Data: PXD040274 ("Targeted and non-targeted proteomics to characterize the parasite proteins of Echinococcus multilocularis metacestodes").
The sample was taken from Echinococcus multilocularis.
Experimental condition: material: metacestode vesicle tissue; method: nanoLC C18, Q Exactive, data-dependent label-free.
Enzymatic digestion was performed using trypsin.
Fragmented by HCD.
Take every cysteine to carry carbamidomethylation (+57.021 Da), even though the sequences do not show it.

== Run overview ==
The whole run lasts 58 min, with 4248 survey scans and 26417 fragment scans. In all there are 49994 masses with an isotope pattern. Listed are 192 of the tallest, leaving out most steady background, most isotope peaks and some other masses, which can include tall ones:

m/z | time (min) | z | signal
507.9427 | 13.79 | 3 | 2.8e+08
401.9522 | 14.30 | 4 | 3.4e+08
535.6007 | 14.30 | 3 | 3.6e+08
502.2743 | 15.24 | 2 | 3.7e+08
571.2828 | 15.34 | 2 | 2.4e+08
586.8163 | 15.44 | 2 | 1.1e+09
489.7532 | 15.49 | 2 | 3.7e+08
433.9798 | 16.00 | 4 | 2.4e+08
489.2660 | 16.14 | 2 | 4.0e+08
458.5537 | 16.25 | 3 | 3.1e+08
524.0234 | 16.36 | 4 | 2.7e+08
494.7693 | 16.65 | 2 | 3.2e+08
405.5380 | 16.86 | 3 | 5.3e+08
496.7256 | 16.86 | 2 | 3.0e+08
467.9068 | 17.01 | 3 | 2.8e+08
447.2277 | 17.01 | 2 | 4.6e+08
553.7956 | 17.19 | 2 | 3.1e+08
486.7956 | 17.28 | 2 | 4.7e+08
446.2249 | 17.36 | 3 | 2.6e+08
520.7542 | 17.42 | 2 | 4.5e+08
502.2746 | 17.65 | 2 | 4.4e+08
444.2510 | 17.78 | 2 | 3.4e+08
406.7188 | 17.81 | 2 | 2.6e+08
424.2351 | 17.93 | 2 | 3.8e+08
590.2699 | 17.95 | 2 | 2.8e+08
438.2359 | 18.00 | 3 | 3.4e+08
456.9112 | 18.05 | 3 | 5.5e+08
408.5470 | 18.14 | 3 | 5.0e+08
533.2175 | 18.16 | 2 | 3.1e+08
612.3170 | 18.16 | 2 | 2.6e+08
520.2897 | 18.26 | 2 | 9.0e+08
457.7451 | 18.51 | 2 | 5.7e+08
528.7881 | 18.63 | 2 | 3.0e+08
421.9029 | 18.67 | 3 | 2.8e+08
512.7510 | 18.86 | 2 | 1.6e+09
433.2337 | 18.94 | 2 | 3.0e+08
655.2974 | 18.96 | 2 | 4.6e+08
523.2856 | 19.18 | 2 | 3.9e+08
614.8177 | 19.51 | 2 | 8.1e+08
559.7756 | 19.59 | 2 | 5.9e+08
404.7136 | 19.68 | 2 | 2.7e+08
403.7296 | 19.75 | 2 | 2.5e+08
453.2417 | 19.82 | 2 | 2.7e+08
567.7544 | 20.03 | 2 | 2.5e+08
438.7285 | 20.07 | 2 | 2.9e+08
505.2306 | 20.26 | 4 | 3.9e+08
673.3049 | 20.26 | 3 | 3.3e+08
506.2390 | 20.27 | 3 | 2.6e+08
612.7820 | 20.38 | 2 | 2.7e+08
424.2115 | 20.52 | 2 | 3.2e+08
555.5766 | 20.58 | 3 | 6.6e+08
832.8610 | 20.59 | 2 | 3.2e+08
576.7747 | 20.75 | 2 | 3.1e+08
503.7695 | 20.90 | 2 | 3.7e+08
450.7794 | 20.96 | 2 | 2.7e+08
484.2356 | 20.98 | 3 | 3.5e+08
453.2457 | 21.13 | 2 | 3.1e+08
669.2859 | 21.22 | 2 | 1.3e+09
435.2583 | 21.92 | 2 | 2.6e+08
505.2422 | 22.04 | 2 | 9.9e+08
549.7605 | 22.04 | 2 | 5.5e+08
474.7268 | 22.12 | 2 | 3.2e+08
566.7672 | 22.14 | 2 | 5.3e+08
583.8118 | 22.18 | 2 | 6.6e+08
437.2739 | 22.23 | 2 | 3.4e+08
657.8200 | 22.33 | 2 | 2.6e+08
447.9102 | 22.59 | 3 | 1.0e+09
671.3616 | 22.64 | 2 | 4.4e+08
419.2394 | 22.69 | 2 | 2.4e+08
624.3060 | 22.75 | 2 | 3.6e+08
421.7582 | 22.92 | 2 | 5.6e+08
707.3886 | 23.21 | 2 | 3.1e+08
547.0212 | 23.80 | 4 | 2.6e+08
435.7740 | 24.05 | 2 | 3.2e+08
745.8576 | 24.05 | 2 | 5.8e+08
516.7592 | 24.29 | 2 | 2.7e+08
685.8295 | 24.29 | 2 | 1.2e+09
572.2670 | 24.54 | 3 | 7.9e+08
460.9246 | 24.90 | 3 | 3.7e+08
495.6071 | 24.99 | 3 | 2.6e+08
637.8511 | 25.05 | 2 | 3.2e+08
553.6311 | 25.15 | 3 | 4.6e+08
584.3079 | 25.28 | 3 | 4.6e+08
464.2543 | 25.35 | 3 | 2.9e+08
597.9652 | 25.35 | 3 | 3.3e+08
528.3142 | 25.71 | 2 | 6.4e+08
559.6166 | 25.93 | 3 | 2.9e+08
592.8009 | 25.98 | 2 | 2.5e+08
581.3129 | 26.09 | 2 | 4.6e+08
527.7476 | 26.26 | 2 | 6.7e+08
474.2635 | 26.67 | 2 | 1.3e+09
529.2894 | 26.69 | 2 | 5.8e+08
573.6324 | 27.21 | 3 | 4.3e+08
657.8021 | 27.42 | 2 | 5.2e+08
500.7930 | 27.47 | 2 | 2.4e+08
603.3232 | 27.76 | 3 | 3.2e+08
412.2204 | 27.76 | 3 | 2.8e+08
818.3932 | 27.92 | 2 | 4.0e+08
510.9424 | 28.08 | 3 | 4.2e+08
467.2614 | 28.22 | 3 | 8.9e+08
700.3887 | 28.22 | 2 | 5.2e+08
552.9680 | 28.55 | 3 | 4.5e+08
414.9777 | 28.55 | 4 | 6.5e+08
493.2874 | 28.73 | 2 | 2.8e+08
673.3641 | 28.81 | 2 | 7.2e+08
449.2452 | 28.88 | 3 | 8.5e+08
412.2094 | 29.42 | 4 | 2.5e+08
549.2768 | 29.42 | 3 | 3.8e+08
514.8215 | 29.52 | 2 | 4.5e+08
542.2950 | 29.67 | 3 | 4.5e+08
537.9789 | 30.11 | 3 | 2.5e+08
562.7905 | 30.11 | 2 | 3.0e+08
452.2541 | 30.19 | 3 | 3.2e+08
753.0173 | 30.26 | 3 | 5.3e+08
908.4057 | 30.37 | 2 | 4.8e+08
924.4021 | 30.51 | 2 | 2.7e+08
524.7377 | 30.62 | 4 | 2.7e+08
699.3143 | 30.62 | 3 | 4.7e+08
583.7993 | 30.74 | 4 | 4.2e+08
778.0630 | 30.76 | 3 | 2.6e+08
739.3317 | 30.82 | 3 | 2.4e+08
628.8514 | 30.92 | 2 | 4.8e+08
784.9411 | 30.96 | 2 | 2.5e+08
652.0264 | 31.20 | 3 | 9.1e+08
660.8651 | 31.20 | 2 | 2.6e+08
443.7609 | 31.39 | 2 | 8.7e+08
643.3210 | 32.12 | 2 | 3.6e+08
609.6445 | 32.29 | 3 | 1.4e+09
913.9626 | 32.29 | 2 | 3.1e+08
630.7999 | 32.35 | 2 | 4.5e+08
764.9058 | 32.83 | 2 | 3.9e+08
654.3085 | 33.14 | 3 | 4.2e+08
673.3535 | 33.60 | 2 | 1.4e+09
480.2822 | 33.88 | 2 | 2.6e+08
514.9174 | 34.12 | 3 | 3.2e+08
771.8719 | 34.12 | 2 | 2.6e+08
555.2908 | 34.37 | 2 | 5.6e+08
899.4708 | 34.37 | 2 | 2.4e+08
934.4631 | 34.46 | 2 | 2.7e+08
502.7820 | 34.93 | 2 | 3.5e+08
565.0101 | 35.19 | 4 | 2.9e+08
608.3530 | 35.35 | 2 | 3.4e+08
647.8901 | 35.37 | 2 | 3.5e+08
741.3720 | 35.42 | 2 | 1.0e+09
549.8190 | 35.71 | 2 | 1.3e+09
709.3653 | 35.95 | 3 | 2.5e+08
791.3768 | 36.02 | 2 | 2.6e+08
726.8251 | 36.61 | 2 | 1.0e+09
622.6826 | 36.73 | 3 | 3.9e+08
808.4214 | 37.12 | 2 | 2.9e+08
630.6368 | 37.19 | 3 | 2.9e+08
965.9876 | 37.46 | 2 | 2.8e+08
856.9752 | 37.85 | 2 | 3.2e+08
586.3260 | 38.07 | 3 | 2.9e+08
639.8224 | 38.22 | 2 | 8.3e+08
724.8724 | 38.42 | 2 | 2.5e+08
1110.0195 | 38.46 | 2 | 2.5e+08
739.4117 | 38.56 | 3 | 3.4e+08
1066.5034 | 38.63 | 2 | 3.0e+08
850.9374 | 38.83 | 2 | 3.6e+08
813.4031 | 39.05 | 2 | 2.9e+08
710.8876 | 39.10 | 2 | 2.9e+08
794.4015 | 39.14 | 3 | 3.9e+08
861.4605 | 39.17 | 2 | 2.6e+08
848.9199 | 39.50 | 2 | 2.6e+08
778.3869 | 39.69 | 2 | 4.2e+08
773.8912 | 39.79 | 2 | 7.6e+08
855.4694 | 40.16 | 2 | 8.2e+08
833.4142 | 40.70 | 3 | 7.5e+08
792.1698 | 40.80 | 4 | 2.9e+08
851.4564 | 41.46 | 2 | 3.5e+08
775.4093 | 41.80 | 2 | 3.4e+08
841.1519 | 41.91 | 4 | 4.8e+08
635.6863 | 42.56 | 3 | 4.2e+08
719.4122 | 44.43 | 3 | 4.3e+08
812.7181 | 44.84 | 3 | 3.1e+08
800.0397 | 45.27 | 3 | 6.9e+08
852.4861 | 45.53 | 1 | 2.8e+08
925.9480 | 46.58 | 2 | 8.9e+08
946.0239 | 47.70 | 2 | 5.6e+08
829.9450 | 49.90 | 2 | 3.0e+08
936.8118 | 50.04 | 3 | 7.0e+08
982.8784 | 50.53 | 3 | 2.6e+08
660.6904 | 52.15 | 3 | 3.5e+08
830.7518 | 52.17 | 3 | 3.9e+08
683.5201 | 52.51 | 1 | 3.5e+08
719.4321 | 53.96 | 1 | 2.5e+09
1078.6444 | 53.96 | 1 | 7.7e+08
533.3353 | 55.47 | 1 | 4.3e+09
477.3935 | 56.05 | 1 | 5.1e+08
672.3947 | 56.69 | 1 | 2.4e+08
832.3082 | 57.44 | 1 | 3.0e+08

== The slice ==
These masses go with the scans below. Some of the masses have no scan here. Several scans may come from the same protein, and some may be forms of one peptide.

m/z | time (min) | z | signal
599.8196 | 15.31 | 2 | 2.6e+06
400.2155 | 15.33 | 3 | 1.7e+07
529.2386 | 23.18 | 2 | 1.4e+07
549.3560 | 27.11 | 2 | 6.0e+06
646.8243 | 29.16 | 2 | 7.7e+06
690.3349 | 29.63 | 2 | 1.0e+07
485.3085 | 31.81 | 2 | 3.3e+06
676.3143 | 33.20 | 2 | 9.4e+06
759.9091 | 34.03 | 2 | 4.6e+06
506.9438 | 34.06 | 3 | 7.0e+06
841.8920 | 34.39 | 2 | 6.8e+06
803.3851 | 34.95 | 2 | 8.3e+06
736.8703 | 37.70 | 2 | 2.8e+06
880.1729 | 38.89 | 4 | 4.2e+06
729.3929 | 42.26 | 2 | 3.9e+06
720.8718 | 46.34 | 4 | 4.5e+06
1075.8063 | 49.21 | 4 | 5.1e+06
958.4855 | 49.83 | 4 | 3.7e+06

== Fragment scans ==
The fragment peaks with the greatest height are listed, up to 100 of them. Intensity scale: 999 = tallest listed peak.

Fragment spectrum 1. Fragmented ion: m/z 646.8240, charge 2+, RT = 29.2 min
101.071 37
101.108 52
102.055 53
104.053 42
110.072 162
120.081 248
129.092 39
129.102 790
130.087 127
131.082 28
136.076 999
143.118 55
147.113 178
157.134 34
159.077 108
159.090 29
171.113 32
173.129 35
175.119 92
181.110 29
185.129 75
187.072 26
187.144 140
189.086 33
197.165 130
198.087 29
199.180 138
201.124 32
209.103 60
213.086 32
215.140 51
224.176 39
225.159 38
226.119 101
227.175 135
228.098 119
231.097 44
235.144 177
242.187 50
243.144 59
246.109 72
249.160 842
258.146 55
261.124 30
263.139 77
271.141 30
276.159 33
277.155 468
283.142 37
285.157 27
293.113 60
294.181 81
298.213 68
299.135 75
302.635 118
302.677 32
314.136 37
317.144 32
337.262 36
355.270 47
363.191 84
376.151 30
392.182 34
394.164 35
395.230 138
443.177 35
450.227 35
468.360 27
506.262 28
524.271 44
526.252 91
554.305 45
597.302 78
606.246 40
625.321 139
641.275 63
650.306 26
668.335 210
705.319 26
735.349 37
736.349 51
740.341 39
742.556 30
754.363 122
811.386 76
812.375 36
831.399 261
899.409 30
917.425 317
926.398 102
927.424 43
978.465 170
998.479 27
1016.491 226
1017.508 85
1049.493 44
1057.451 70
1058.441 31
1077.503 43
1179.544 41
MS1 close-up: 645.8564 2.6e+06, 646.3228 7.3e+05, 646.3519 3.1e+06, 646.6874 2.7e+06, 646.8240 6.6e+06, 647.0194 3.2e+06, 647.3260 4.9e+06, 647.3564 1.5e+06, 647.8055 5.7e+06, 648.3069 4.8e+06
Proposed sequence: IYVYETETFK
Confidence in the match: almost certain
Source protein: Eukaryotic translation initiation factor 3 subunit B (EmuJ_000445000, A0A068Y295)
Peak annotations:
* 147.11 = y1
* 294.18 = y2
* 395.23 = y3
* 524.27 = y4
* 625.32 = y5
* 754.36 = y6
* 917.43 = y7
* 1016.49 = y8
* 277.16 = b2
* 668.34 = b5
* 129.10 = y1-H2O
* 130.09 = y1-NH3
* 506.26 = y4-H2O
* 736.35 = y6-H2O
* 899.41 = y7-H2O
* 998.48 = y8-H2O
* 249.16 = a2
* 213.09 = int(ET-H2O)
* 231.10 = int(ET)
* 235.14 = int(YV-CO)
* 263.14 = int(YV)
* 293.11 = int(YE)
* 376.15 = int(YET-H2O)
* 392.18 = int(VYE)
* 394.16 = int(YET)
* 101.11 = imm. K
* 102.06 = imm. E
* 120.08 = imm. F
* 136.08 = imm. Y

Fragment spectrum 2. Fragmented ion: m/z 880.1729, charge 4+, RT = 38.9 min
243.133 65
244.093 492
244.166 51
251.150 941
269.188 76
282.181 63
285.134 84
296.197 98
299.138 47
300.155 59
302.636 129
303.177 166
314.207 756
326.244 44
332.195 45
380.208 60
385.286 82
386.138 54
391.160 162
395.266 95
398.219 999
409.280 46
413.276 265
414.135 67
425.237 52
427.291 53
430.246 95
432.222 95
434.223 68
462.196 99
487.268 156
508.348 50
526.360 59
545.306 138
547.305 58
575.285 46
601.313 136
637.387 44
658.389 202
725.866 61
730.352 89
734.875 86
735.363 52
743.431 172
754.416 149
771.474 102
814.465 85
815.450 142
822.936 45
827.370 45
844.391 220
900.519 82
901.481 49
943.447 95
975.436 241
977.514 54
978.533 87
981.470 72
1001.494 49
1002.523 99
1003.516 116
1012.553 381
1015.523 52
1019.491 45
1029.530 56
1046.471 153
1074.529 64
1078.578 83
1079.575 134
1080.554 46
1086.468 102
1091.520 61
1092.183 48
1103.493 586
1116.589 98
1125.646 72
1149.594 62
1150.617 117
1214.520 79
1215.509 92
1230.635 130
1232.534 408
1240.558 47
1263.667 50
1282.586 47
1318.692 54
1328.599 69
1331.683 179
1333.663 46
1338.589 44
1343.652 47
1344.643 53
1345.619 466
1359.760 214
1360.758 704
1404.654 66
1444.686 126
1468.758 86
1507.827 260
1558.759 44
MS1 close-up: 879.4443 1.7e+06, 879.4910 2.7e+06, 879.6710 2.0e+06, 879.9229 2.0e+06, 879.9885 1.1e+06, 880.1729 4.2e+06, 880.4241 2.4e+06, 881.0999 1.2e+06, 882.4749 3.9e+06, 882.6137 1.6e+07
Proposed sequence: DQFALLHQDGDKCSVFWHTNSEEILIEQR with an M+2 precursor
Confidence in the match: almost certain
Source protein: Eukaryotic translation initiation factor 3 subunit B (EmuJ_000445000, A0A068Y295)
Peak annotations:
* 303.18 = y2
* 432.22 = y3
* 545.31 = y4
* 658.39 = y5
* 771.47 = y6
* 900.52 = y7
* 1116.59 = y9
* 1230.64 = y10
* 1331.68 = y11
* 1468.76 = y12
* 734.88 = y12^2
* 1074.53 = y17^2
* 943.45 = y23^3
* 1091.52 = y27^3
* 244.09 = b2
* 391.16 = b3
* 462.20 = b4
* 575.29 = b5
* 1240.56 = b11
* 725.87 = y12-H2O^2

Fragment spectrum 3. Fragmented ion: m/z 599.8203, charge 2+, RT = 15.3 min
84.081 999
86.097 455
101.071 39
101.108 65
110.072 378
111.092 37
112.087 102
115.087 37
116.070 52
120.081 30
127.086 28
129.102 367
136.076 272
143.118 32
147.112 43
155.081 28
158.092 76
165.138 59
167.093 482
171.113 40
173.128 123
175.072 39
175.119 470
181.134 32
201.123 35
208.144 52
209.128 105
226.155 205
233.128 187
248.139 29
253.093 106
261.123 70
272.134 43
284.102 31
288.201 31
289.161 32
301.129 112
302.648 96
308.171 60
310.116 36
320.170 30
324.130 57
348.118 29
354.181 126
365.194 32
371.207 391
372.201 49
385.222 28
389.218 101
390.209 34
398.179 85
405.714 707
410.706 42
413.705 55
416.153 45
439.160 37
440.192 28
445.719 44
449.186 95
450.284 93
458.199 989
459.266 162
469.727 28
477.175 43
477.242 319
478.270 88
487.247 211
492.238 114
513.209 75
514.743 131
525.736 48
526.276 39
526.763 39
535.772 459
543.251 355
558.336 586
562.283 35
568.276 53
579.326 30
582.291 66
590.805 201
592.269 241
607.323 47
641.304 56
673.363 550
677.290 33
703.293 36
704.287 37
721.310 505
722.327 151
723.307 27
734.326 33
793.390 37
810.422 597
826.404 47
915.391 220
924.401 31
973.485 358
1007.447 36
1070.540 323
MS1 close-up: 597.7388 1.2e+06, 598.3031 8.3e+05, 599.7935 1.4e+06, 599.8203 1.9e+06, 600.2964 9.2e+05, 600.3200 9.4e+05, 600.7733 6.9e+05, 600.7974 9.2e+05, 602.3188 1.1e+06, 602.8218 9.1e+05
Proposed sequence: KPYHDVGNLR
Confidence in the match: almost certain
Source protein: Eukaryotic translation initiation factor 3 subunit B (EmuJ_000445000, A0A068Y295)
Peak annotations:
* 175.12 = y1
* 288.20 = y2
* 459.27 = y4
* 558.34 = y5
* 673.36 = y6
* 810.42 = y7
* 405.71 = y7^2
* 973.49 = y8
* 487.25 = y8^2
* 1070.54 = y9
* 535.77 = y9^2
* 226.16 = b2
* 389.22 = b3
* 526.28 = b4
* 641.30 = b5
* 158.09 = y1-NH3
* 385.22 = y3-NH3
* 793.39 = y7-NH3
* 526.76 = y9-H2O^2
* 208.14 = b2-H2O
* 209.13 = b2-NH3
* 371.21 = b3-H2O
* 101.11 = a1
* 233.13 = int(PY-CO)
* 253.09 = int(HD)
* 261.12 = int(PY)
* 301.13 = int(YH)
* 398.18 = int(PYH)
* 513.21 = int(PYHD)
* 84.08 = imm. K-NH3
* 86.10 = imm. L/I
* 110.07 = imm. H
* 112.09 = imm. R-NH3
* 136.08 = imm. Y

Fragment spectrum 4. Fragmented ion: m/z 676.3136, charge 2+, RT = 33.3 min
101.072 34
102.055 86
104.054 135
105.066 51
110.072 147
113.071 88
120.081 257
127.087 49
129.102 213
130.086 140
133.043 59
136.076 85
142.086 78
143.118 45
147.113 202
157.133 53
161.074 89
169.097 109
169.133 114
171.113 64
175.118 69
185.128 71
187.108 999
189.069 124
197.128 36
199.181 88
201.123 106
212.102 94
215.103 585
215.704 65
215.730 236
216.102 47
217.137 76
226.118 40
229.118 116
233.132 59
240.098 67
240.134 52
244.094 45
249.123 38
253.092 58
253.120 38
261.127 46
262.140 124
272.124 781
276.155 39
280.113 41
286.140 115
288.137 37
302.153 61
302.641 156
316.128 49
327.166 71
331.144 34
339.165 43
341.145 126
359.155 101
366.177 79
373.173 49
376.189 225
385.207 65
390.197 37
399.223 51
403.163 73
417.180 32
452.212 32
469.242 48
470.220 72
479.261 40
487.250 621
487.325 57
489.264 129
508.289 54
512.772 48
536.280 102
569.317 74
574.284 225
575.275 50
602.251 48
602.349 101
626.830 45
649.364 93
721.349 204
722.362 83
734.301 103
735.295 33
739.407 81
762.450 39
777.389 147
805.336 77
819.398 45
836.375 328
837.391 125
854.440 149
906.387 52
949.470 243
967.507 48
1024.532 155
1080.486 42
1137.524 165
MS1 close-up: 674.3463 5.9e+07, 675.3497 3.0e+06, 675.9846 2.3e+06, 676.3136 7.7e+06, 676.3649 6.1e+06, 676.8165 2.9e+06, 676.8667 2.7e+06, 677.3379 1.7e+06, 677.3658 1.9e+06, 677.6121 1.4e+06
Proposed sequence: DVGMLDFSPNEK
Confidence in the match: almost certain
Source protein: Eukaryotic translation initiation factor 3 subunit B (EmuJ_000445000, A0A068Y295)
Peak annotations:
* 147.11 = y1
* 276.16 = y2
* 390.20 = y3
* 487.25 = y4
* 574.28 = y5
* 721.35 = y6
* 836.38 = y7
* 949.47 = y8
* 1137.52 = y10
* 215.10 = b2
* 272.12 = b3
* 403.16 = b4
* 129.10 = y1-H2O
* 130.09 = y1-NH3
* 373.17 = y3-NH3
* 469.24 = y4-H2O
* 470.22 = y4-NH3
* 187.11 = a2
* 161.07 = int(GM-CO)
* 189.07 = int(GM)
* 201.12 = int(LD-CO)
* 212.10 = int(PN)
* 229.12 = int(LD)
* 244.09 = int(NE)
* 288.14 = int(VGM)
* 302.15 = int(GML)
* 341.15 = int(PNE)
* 376.19 = int(LDF)
* 417.18 = int(GMLD)
* 102.06 = imm. E
* 104.05 = imm. M
* 120.08 = imm. F

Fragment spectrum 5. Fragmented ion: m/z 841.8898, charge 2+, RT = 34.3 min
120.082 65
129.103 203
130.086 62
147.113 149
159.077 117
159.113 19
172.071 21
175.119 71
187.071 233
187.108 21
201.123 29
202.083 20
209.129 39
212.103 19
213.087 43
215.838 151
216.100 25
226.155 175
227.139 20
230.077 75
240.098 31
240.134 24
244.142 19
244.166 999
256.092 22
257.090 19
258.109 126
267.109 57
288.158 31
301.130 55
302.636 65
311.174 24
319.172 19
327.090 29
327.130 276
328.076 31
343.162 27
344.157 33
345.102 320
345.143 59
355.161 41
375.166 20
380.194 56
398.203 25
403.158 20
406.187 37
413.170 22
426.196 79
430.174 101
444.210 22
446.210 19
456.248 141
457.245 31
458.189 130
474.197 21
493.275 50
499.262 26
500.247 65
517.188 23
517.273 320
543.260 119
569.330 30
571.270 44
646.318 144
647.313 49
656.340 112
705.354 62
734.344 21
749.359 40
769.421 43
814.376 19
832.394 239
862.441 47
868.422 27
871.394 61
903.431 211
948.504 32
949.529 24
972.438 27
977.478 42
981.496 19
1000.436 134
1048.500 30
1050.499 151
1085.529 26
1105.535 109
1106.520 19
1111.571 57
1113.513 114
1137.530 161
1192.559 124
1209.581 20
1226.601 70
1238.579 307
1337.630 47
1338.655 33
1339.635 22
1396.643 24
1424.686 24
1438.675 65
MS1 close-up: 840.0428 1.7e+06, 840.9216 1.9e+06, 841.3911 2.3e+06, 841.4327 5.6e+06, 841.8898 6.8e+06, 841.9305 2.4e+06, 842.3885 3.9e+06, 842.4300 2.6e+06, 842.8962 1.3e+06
Proposed sequence: DAASVTSFAWEPTGSR with an M+1 precursor
Confidence in the match: highly likely
Source protein: Eukaryotic translation initiation factor 3 subunit B (EmuJ_000445000, A0A068Y295)
Peak annotations:
* 175.12 = y1
* 319.17 = y3
* 517.27 = y5
* 646.32 = y6
* 832.39 = y7
* 903.43 = y8
* 1050.50 = y9
* 1137.53 = y10
* 1238.58 = y11
* 1424.69 = y13
* 187.07 = b2
* 258.11 = b3
* 345.14 = b4
* 444.21 = b5
* 244.14 = y2-H2O
* 499.26 = y5-H2O
* 500.25 = y5-NH3
* 814.38 = y7-H2O
* 240.10 = b3-H2O
* 327.13 = b4-H2O
* 426.20 = b5-H2O
* 159.08 = a2
* 343.16 = int(PTGS)
* 120.08 = imm. F

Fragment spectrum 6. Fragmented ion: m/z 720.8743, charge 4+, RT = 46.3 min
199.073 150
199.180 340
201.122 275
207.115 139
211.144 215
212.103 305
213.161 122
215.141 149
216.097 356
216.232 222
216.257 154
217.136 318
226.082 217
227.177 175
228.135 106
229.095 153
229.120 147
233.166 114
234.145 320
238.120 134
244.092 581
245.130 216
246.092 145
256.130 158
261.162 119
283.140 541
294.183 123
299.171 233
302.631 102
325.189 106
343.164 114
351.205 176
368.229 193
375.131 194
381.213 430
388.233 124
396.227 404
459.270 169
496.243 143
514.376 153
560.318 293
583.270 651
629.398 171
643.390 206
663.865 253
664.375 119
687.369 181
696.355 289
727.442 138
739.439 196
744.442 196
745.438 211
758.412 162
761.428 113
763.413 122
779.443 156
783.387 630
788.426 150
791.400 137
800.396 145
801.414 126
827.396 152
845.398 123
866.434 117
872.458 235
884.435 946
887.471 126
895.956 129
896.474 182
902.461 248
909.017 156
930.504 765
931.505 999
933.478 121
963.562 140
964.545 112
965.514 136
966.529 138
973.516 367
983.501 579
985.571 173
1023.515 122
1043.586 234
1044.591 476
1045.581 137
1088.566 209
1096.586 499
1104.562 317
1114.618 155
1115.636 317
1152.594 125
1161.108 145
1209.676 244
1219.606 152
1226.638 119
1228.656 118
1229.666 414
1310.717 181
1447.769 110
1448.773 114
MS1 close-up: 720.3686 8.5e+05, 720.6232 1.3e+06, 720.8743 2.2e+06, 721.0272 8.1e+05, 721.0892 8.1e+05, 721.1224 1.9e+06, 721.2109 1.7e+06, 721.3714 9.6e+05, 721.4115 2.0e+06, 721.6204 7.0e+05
Proposed sequence: AINEMNNFALDKAHTLLVTSLSDFSK with an M+1 precursor
Confidence in the match: almost certain
Source protein: Eukaryotic translation initiation factor 3 subunit B (EmuJ_000445000, A0A068Y295)
Peak annotations:
* 234.15 = y2
* 381.21 = y3
* 496.24 = y4
* 583.27 = y5
* 696.36 = y6
* 783.39 = y7
* 884.44 = y8
* 983.50 = y9
* 1096.59 = y10
* 1209.68 = y11
* 1310.72 = y12
* 1447.77 = y13
* 1161.11 = y21^2
* 1226.64 = y22^2
* 299.17 = b3
* 866.43 = y8-H2O
* 872.46 = y16-H2O^2
* 1152.59 = y21-NH3^2
* 827.40 = b15-NH3^2
* 375.13 = int(NEM)
* 1448.77 = y13+i

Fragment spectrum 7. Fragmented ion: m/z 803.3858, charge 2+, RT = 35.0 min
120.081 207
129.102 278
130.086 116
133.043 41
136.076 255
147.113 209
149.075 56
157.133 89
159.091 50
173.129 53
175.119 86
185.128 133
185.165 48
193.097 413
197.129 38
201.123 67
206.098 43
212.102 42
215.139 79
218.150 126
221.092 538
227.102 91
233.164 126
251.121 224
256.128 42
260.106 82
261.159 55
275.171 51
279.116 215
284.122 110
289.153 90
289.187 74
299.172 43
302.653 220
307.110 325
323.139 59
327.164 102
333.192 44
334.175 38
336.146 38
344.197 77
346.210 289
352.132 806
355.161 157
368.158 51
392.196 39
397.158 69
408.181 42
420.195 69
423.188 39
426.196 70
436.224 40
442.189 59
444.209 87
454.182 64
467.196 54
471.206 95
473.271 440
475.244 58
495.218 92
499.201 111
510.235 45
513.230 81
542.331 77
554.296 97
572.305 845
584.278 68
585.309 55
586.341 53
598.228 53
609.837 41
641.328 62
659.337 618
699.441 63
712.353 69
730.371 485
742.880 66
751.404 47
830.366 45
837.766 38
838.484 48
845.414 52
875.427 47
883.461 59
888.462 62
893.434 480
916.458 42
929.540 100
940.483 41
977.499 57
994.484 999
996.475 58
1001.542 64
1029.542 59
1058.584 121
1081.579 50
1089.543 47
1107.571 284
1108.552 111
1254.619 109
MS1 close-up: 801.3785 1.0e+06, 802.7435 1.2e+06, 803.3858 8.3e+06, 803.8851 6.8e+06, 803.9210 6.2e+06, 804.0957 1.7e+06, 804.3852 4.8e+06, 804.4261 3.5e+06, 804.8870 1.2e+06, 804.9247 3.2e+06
Proposed sequence: GYMFITYASPEGAAK
Confidence in the match: almost certain
Source protein: Eukaryotic translation initiation factor 3 subunit B (EmuJ_000445000, A0A068Y295)
Peak annotations:
* 147.11 = y1
* 218.15 = y2
* 289.19 = y3
* 346.21 = y4
* 572.31 = y6
* 659.34 = y7
* 730.37 = y8
* 893.43 = y9
* 994.48 = y10
* 1107.57 = y11
* 221.09 = b2
* 352.13 = b3
* 499.20 = b4
* 129.10 = y1-H2O
* 130.09 = y1-NH3
* 201.12 = y2-NH3
* 641.33 = y7-H2O
* 875.43 = y9-H2O
* 193.10 = a2
* 471.21 = a4
* 197.13 = int(IT-H2O)
* 215.14 = int(IT)
* 227.10 = int(PE)
* 233.16 = int(FI-CO)
* 251.12 = int(MF-CO)
* 256.13 = int(ASP)
* 261.16 = int(FI)
* 279.12 = int(MF)
* 284.12 = int(PEG)
* 355.16 = int(PEGA)
* 423.19 = int(TYAS)
* 426.20 = int(PEGAA)
* 120.08 = imm. F
* 136.08 = imm. Y

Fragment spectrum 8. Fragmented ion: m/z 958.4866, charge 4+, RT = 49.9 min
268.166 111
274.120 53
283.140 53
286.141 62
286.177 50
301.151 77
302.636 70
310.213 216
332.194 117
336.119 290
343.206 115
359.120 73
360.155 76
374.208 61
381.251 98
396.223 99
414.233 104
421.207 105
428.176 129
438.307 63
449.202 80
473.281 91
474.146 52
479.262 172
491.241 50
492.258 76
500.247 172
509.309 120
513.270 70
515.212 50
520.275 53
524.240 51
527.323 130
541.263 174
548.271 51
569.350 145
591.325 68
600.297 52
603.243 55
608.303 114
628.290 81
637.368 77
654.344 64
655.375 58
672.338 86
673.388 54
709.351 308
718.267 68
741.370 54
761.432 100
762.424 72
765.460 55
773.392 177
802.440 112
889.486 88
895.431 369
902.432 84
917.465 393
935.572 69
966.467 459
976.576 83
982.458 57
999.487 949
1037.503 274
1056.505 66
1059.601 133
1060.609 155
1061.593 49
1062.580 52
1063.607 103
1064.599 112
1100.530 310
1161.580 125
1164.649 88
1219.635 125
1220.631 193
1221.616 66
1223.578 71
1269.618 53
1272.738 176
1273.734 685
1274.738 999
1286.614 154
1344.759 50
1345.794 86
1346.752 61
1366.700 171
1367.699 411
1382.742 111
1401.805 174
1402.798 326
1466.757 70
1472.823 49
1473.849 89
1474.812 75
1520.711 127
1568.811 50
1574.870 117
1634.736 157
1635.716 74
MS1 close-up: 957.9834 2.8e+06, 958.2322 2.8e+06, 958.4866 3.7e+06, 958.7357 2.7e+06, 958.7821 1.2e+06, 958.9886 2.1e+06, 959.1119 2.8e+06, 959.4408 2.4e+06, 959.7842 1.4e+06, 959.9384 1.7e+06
Proposed sequence: KPIVMPVGINDFAWSPTDNIISFWTPETNNTPAR with an M+2 precursor
Confidence in the match: highly likely
Source protein: Eukaryotic translation initiation factor 3 subunit B (EmuJ_000445000, A0A068Y295)
Peak annotations:
* 343.21 = y3
* 672.34 = y6
* 773.39 = y7
* 902.43 = y8
* 999.49 = y9
* 500.25 = y9^2
* 1100.53 = y10
* 1286.61 = y11
* 1520.71 = y13
* 438.31 = b4
* 569.35 = b5
* 765.46 = b7
* 935.57 = b9
* 1164.65 = b11
* 1382.74 = b13
* 1568.81 = b14
* 541.26 = y5-NH3
* 982.46 = y9-NH3
* 491.24 = y9-H2O^2
* 286.14 = int(SPT)
* 310.21 = int(PIV)
* 428.18 = int(PTDN)
* 654.34 = int(PTDNII)

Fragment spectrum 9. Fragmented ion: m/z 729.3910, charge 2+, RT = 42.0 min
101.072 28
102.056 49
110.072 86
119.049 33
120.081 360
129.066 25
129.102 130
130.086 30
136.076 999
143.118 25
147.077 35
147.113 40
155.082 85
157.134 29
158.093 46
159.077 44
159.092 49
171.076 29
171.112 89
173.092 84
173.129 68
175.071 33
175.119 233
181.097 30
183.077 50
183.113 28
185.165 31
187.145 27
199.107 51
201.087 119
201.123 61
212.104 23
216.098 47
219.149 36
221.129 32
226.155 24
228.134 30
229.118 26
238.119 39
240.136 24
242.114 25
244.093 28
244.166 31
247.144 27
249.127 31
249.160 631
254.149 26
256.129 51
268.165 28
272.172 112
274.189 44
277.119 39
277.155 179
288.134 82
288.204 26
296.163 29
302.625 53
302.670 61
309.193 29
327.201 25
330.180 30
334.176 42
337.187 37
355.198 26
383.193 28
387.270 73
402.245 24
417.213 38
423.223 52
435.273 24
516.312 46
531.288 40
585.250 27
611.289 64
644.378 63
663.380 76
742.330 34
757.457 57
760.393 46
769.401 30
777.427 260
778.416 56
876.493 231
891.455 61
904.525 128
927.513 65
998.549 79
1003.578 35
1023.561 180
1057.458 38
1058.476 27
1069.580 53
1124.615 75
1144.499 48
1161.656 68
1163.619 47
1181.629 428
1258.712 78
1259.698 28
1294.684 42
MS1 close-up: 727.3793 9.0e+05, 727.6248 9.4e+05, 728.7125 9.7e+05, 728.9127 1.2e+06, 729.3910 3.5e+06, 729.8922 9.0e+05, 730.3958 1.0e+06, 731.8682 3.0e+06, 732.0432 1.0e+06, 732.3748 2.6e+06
Proposed sequence: YLGTFVNFEIVR
Confidence in the match: almost certain
Source protein: Eukaryotic translation initiation factor 3 subunit B (EmuJ_000445000, A0A068Y295)
Peak annotations:
* 175.12 = y1
* 274.19 = y2
* 387.27 = y3
* 516.31 = y4
* 663.38 = y5
* 777.43 = y6
* 876.49 = y7
* 1023.56 = y8
* 1124.62 = y9
* 1181.63 = y10
* 277.16 = b2
* 334.18 = b3
* 158.09 = y1-NH3
* 760.39 = y6-NH3
* 1163.62 = y10-H2O
* 417.21 = b4-H2O
* 249.16 = a2
* 143.12 = int(LG-CO)
* 159.08 = int(GT)
* 171.11 = int(LG)
* 219.15 = int(FV-CO)
* 247.14 = int(FV)
* 277.12 = int(FE)
* 102.06 = imm. E
* 120.08 = imm. F
* 136.08 = imm. Y
Further peaks fit a co-eluting peptide: EALSSDLMGMFEK (2+, m/z 729.34): y1 147.11, b2 201.09, y3 423.22, y5 611.29, y6 742.33, y10 1144.50

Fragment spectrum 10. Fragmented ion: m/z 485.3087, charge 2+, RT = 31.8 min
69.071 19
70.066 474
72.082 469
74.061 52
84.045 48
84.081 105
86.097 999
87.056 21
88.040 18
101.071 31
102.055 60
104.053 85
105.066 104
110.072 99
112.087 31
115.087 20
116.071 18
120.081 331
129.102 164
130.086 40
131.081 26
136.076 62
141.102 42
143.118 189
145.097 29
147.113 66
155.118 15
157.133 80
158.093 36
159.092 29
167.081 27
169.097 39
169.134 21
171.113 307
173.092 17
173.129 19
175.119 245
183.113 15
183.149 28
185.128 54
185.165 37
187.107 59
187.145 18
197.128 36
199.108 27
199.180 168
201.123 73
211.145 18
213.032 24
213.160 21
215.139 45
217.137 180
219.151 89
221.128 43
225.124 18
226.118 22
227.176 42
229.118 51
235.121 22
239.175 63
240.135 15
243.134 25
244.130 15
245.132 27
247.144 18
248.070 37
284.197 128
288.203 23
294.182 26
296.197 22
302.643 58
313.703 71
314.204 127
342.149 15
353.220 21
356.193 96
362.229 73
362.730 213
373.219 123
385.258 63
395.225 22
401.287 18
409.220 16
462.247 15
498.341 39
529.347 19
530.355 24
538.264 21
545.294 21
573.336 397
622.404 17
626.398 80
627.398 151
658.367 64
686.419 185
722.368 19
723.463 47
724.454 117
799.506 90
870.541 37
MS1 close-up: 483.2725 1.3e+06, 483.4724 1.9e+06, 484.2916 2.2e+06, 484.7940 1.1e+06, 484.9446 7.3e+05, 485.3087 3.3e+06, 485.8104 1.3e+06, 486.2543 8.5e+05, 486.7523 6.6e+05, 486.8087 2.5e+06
Proposed sequence: VALISIPTR
Confidence in the match: almost certain
Source protein: Eukaryotic translation initiation factor 3 subunit B (EmuJ_000445000, A0A068Y295)
Peak annotations:
* 175.12 = y1
* 373.22 = y3
* 573.34 = y5
* 686.42 = y6
* 799.51 = y7
* 870.54 = y8
* 171.11 = b2
* 284.20 = b3
* 158.09 = y1-NH3
* 356.19 = y3-NH3
* 143.12 = a2
* 157.13 = int(AL-CO)
* 173.13 = int(IS-CO)
* 183.11 = int(IS-H2O)
* 183.15 = int(IP-CO)
* 185.13 = int(AL)
* 199.11 = int(PT)
* 199.18 = int(LI-CO)
* 201.12 = int(IS)
* 211.15 = int(IP)
* 227.18 = int(LI)
* 70.07 = imm. P
* 72.08 = imm. V
* 74.06 = imm. T
* 86.10 = imm. L/I
* 112.09 = imm. R-NH3

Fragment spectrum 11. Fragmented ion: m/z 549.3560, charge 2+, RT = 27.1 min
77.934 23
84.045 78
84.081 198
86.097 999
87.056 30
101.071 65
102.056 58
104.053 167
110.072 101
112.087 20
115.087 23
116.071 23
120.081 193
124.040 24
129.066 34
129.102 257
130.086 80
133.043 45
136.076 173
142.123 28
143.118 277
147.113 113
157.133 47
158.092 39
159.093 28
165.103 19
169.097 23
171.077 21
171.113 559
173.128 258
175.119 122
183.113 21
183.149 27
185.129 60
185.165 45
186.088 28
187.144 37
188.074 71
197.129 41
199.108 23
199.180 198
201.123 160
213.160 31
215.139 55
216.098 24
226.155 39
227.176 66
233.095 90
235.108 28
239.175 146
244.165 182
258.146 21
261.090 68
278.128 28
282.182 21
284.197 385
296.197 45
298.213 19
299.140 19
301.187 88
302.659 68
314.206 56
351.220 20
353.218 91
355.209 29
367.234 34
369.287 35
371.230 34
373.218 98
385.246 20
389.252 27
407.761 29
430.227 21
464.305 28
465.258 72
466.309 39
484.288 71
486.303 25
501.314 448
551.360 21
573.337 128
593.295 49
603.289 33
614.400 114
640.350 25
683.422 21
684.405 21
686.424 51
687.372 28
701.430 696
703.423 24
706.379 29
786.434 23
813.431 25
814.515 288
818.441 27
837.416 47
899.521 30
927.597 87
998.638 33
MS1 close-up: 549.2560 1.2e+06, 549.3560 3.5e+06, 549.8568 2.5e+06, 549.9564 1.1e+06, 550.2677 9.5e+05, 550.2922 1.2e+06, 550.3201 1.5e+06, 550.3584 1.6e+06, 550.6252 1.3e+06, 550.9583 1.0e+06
Compared with scan 10, this peptide measures about 128.09 Da heavier. The peaks in common include scan 10's b2 and b3. Moved by the same mass: that scan's y3 to 501.31 (y4 here), y5 to 701.43 (y6 here), y6 to 814.52 (y7 here), y7 to 927.60 (y8 here), y8 to 998.64 (y9 here).
Proposed sequence: VALISIPTRK
Confidence in the match: almost certain
Source protein: Eukaryotic translation initiation factor 3 subunit B (EmuJ_000445000, A0A068Y295)
Peak annotations:
* 147.11 = y1
* 501.31 = y4
* 614.40 = y5
* 701.43 = y6
* 351.22 = y6^2
* 814.52 = y7
* 407.76 = y7^2
* 927.60 = y8
* 464.31 = y8^2
* 998.64 = y9
* 171.11 = b2
* 284.20 = b3
* 129.10 = y1-H2O
* 130.09 = y1-NH3
* 484.29 = y4-NH3
* 683.42 = y6-H2O
* 684.41 = y6-NH3
* 143.12 = a2
* 157.13 = int(AL-CO)
* 173.13 = int(IS-CO)
* 183.11 = int(IS-H2O)
* 185.13 = int(AL)
* 199.11 = int(PT)
* 199.18 = int(LI-CO)
* 201.12 = int(IS)
* 227.18 = int(LI)
* 296.20 = int(LIS-H2O)
* 298.21 = int(ALI)
* 314.21 = int(LIS)
* 355.21 = int(PTR)
* 385.25 = int(ALIS)
* 84.08 = imm. K-NH3
* 86.10 = imm. L/I
* 112.09 = imm. R-NH3

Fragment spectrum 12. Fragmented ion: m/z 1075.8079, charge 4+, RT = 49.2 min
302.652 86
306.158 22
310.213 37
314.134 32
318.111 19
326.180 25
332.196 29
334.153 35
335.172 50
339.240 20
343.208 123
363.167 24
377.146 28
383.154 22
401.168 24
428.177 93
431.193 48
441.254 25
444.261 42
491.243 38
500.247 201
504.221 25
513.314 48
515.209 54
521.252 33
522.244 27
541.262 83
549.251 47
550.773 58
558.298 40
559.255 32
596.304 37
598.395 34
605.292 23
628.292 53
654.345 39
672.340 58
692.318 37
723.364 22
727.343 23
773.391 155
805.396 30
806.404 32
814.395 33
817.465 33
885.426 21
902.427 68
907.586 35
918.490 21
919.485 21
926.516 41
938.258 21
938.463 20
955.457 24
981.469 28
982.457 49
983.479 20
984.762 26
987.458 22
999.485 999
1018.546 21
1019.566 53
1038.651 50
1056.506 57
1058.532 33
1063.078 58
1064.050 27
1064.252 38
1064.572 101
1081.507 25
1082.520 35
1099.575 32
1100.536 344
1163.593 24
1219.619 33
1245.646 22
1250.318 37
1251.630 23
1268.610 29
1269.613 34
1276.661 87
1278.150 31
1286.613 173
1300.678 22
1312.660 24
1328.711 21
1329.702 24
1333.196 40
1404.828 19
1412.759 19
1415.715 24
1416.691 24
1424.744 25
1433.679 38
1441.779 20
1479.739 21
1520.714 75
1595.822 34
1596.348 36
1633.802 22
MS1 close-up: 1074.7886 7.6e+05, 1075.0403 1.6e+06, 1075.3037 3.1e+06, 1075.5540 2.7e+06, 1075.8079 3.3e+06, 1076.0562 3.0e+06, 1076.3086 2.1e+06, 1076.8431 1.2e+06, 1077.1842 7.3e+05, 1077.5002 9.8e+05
Proposed sequence: LLDKKPIVMPVGINDFAWSPTDNIISFWTPETNNTPAR with an M+2 precursor
Confidence in the match: almost certain
Source protein: Eukaryotic translation initiation factor 3 subunit B (EmuJ_000445000, A0A068Y295)
Peak annotations:
* 343.21 = y3
* 444.26 = y4
* 558.30 = y5
* 672.34 = y6
* 773.39 = y7
* 902.43 = y8
* 999.49 = y9
* 500.25 = y9^2
* 1100.54 = y10
* 550.77 = y10^2
* 1286.61 = y11
* 1433.68 = y12
* 1520.71 = y13
* 1633.80 = y14
* 598.40 = b5
* 907.59 = b8
* 1038.65 = b9
* 817.47 = b15^2
* 926.52 = b17^2
* 1019.57 = b18^2
* 1063.08 = b19^2
* 1219.62 = b22^2
* 1276.66 = b23^2
* 1333.20 = b24^2
* 326.18 = y3-NH3
* 541.26 = y5-NH3
* 654.35 = y6-H2O
* 981.47 = y9-H2O
* 982.46 = y9-NH3
* 491.24 = y9-H2O^2
* 1082.52 = y10-H2O
* 1268.61 = y11-H2O
* 1424.74 = b26-NH3^2
* 306.16 = int(FW-CO)
* 310.21 = int(PIV)
* 314.13 = int(PTD)
* 334.15 = int(FW)
* 339.24 = int(KPI)
* 377.15 = int(NDF)
* 401.17 = int(SPTD)
* 428.18 = int(PTDN)
* 441.25 = int(PIVM)
* 596.30 = int(PVGIND)
* 1269.61 = y11-H2O+i

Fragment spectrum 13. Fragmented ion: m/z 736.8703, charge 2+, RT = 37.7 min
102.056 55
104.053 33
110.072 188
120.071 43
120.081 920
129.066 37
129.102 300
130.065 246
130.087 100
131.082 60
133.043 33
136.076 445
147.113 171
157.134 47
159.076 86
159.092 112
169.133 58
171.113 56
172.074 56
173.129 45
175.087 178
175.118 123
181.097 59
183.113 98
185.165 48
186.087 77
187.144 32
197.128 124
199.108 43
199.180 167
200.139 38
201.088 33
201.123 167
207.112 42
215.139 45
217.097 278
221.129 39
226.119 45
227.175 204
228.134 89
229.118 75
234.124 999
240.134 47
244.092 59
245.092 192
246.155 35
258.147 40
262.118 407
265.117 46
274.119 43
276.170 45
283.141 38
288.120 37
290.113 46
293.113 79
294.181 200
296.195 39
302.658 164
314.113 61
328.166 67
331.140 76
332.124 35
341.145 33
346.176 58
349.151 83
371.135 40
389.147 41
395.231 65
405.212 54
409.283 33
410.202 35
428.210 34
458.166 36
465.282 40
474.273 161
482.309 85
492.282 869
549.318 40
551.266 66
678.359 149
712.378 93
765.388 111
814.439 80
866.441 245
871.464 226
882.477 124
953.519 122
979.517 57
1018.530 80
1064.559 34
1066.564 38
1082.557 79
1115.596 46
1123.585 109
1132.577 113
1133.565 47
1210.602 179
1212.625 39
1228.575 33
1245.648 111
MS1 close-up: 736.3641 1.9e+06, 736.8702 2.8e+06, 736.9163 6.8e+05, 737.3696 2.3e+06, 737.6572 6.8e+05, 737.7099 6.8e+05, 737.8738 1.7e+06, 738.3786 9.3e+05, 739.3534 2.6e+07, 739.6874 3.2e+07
Proposed sequence: NFSGSITSWPTFK with an M+1 precursor
Confidence in the match: highly likely
Source protein: Eukaryotic translation initiation factor 3 subunit B (EmuJ_000445000, A0A068Y295)
Peak annotations:
* 147.11 = y1
* 294.18 = y2
* 395.23 = y3
* 492.28 = y4
* 678.36 = y5
* 765.39 = y6
* 866.44 = y7
* 979.52 = y8
* 1066.56 = y9
* 1123.59 = y10
* 1210.60 = y11
* 262.12 = b2
* 349.15 = b3
* 129.10 = y1-H2O
* 130.09 = y1-NH3
* 276.17 = y2-H2O
* 474.27 = y4-H2O
* 245.09 = b2-NH3
* 331.14 = b3-H2O
* 332.12 = b3-NH3
* 389.15 = b4-NH3
* 234.12 = a2
* 171.11 = int(PT-CO)
* 173.13 = int(SI-CO)
* 181.10 = int(PT-H2O)
* 183.11 = int(SI-H2O)
* 187.14 = int(IT-CO)
* 197.13 = int(IT-H2O)
* 199.11 = int(PT)
* 201.12 = int(SI)
* 215.14 = int(IT)
* 240.13 = int(GSI-H2O)
* 258.15 = int(GSI)
* 274.12 = int(SW)
* 328.17 = int(PTF-H2O)
* 346.18 = int(PTF)
* 120.08 = imm. F
* 159.09 = imm. W

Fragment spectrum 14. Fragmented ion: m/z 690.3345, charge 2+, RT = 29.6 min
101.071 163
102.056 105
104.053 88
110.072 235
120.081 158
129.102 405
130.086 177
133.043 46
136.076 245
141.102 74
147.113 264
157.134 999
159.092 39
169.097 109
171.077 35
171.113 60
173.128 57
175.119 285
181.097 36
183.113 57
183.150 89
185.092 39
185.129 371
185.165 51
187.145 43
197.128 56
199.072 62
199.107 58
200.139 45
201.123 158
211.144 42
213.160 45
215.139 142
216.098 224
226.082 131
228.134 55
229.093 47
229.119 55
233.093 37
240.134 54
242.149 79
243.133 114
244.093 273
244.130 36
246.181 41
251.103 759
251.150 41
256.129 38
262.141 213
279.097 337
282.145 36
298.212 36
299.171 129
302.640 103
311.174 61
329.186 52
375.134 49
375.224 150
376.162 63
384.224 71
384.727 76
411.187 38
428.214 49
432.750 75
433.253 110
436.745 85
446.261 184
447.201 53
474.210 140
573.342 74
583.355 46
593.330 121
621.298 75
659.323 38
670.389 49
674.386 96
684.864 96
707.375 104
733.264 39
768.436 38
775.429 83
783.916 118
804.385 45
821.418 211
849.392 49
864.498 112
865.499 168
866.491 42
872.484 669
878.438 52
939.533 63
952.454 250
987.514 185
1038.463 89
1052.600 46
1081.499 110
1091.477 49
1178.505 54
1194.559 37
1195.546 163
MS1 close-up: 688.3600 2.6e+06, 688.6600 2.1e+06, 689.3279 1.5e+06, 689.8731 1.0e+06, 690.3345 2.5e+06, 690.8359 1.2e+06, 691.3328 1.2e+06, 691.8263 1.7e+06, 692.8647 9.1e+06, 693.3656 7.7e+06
Proposed sequence: AINEMNNFALDK
Confidence in the match: almost certain
Source protein: Eukaryotic translation initiation factor 3 subunit B (EmuJ_000445000, A0A068Y295)
Peak annotations:
* 147.11 = y1
* 262.14 = y2
* 375.22 = y3
* 446.26 = y4
* 593.33 = y5
* 707.38 = y6
* 821.42 = y7
* 952.45 = y8
* 1081.50 = y9
* 1195.55 = y10
* 185.13 = b2
* 299.17 = b3
* 428.21 = b4
* 129.10 = y1-H2O
* 130.09 = y1-NH3
* 244.13 = y2-H2O
* 804.39 = y7-NH3
* 1178.51 = y10-NH3
* 282.15 = b3-NH3
* 411.19 = b4-NH3
* 157.13 = a2
* 375.13 = int(NEM)
* 376.16 = int(NNF)
* 447.20 = int(NNFA)
* 102.06 = imm. E
* 104.05 = imm. M
* 120.08 = imm. F
Further peaks fit a co-eluting peptide: DYIDPTTGEVLR (2+, m/z 689.85): y1 175.12, b2 279.10, y6 674.39, y7 775.43, y8 872.48, y9 987.51

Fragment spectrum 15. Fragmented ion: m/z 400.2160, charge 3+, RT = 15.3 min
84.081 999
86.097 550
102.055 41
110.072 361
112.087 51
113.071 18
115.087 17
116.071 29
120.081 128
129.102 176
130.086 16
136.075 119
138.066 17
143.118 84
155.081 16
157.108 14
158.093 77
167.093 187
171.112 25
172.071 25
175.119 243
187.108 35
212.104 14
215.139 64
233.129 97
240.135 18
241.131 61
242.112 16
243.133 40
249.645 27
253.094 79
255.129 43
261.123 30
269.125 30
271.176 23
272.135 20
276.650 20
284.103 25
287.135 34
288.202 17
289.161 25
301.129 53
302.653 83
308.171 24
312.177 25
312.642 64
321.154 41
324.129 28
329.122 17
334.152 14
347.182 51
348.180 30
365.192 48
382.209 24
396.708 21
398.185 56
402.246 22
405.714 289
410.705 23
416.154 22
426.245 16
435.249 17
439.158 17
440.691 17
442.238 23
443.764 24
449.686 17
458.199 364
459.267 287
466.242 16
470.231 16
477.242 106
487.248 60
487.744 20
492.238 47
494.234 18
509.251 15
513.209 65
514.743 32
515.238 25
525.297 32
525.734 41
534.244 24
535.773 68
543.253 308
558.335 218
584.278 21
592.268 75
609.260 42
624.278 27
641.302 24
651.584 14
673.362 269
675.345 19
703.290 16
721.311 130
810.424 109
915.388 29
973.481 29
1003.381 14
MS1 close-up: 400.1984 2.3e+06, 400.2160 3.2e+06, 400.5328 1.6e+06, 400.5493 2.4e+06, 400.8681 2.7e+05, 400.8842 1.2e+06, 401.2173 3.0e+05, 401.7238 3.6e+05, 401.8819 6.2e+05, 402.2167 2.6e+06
Same neutral mass as scan 3, at another charge and at about the same time. The peaks in common include scan 3's y4, y5, y6, y7, y7^2, y8, y8^2 and y9^2.
Proposed sequence: KPYHDVGNLR
Confidence in the match: almost certain
Source protein: Eukaryotic translation initiation factor 3 subunit B (EmuJ_000445000, A0A068Y295)
Peak annotations:
* 175.12 = y1
* 288.20 = y2
* 402.25 = y3
* 459.27 = y4
* 558.34 = y5
* 673.36 = y6
* 810.42 = y7
* 405.71 = y7^2
* 973.48 = y8
* 487.25 = y8^2
* 535.77 = y9^2
* 641.30 = b5
* 321.15 = b5^2
* 157.11 = y1-H2O
* 158.09 = y1-NH3
* 271.18 = y2-NH3
* 442.24 = y4-NH3
* 396.71 = y7-H2O^2
* 509.25 = b4-NH3
* 255.13 = b4-NH3^2
* 624.28 = b5-NH3
* 312.64 = b5-NH3^2
* 416.15 = int(YHD)
* 513.21 = int(PYHD)
* 84.08 = imm. K-NH3
* 86.10 = imm. L/I
* 110.07 = imm. H
* 112.09 = imm. R-NH3
* 136.08 = imm. Y

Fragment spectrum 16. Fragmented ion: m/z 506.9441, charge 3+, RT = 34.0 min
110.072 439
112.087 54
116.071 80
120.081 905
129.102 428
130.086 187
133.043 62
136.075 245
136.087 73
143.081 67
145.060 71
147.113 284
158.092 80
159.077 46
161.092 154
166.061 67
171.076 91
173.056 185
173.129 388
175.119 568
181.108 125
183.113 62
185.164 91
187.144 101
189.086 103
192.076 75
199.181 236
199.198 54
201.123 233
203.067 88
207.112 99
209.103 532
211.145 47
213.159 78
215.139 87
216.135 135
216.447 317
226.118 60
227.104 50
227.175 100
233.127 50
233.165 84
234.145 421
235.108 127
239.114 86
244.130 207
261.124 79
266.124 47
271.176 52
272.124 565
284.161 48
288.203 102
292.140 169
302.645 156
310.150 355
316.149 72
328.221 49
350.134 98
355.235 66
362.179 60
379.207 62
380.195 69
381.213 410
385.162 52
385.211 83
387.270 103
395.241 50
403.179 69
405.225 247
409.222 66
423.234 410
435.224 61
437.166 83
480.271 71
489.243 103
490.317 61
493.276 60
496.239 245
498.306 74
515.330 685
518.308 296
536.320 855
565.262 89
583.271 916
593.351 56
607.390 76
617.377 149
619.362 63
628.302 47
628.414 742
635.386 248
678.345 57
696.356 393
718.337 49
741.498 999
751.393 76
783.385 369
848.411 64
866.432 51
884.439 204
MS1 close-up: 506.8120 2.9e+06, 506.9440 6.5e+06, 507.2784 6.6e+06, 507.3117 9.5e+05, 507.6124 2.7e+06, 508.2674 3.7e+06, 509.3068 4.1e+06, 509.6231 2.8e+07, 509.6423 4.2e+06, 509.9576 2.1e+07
Proposed sequence: AHTLLVTSLSDFSK
Confidence in the match: almost certain
Source protein: Eukaryotic translation initiation factor 3 subunit B (EmuJ_000445000, A0A068Y295)
Peak annotations:
* 147.11 = y1
* 234.15 = y2
* 381.21 = y3
* 496.24 = y4
* 583.27 = y5
* 292.14 = y5^2
* 696.36 = y6
* 783.39 = y7
* 884.44 = y8
* 209.10 = b2
* 310.15 = b3
* 423.23 = b4
* 536.32 = b5
* 635.39 = b6
* 129.10 = y1-H2O
* 130.09 = y1-NH3
* 216.14 = y2-H2O
* 565.26 = y5-H2O
* 678.35 = y6-H2O
* 866.43 = y8-H2O
* 405.23 = b4-H2O
* 518.31 = b5-H2O
* 617.38 = b6-H2O
* 181.11 = a2
* 395.24 = a4
* 607.39 = a6
* 161.09 = int(TS-CO)
* 171.08 = int(TS-H2O)
* 173.13 = int(VT-CO)
* 183.11 = int(VT-H2O)
* 185.16 = int(LV-CO)
* 187.14 = int(TL-CO)
* 189.09 = int(TS)
* 199.18 = int(LL-CO)
* 201.12 = int(VT)
* 203.07 = int(SD)
* 207.11 = int(FS-CO)
* 213.16 = int(LV)
* 215.14 = int(TL)
* 227.18 = int(LL)
* 235.11 = int(FS)
* 239.11 = int(HT)
* 316.15 = int(LSD)
* 328.22 = int(TLL)
* 350.13 = int(SDF)
* 403.18 = int(SLSD)
* 437.17 = int(SDFS)
* 110.07 = imm. H
* 120.08 = imm. F
Further peaks fit a co-eluting peptide: DGVLIQVIR (2+, m/z 506.81): b2 173.06, y1 175.12, b3 272.12, y2 288.20, y3 387.27, y4 515.33, y5 628.41, y6 741.50

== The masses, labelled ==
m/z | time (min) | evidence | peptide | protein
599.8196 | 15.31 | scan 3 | KPYHDVGNLR | Eukaryotic translation initiation factor 3 subunit B (A0A068Y295)
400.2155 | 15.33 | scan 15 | KPYHDVGNLR | Eukaryotic translation initiation factor 3 subunit B (A0A068Y295)
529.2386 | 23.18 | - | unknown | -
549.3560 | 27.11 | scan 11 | VALISIPTRK | Eukaryotic translation initiation factor 3 subunit B (A0A068Y295)
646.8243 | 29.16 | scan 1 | IYVYETETFK | Eukaryotic translation initiation factor 3 subunit B (A0A068Y295)
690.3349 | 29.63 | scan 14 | AINEMNNFALDK | Eukaryotic translation initiation factor 3 subunit B (A0A068Y295)
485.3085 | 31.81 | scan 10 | VALISIPTR | Eukaryotic translation initiation factor 3 subunit B (A0A068Y295)
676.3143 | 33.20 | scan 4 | DVGMLDFSPNEK | Eukaryotic translation initiation factor 3 subunit B (A0A068Y295)
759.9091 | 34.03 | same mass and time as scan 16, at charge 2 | AHTLLVTSLSDFSK | Eukaryotic translation initiation factor 3 subunit B (A0A068Y295)
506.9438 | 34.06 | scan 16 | AHTLLVTSLSDFSK | Eukaryotic translation initiation factor 3 subunit B (A0A068Y295)
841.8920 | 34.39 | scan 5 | DAASVTSFAWEPTGSR with an M+1 precursor | Eukaryotic translation initiation factor 3 subunit B (A0A068Y295)
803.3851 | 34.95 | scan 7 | GYMFITYASPEGAAK | Eukaryotic translation initiation factor 3 subunit B (A0A068Y295)
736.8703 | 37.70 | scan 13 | NFSGSITSWPTFK with an M+1 precursor | Eukaryotic translation initiation factor 3 subunit B (A0A068Y295)
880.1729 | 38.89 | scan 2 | DQFALLHQDGDKCSVFWHTNSEEILIEQR with an M+2 precursor | Eukaryotic translation initiation factor 3 subunit B (A0A068Y295)
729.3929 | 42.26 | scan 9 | YLGTFVNFEIVR | Eukaryotic translation initiation factor 3 subunit B (A0A068Y295)
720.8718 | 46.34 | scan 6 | AINEMNNFALDKAHTLLVTSLSDFSK with an M+1 precursor | Eukaryotic translation initiation factor 3 subunit B (A0A068Y295)
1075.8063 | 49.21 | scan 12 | LLDKKPIVMPVGINDFAWSPTDNIISFWTPETNNTPAR with an M+2 precursor | Eukaryotic translation initiation factor 3 subunit B (A0A068Y295)
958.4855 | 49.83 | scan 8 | KPIVMPVGINDFAWSPTDNIISFWTPETNNTPAR with an M+2 precursor | Eukaryotic translation initiation factor 3 subunit B (A0A068Y295)

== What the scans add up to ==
- Scans 1, 2, 3, 4, 5, 6, 7, 8, 9, 10, 11, 12, 13, 14, 15 and 16: 15 peptides of Eukaryotic translation initiation factor 3 subunit B (EmuJ_000445000, A0A068Y295). These scans cover residues 73-113, 127-136, 146-174, 217-228, 263-275, 291-348, 391-402 and 417-432 of its 670 residues.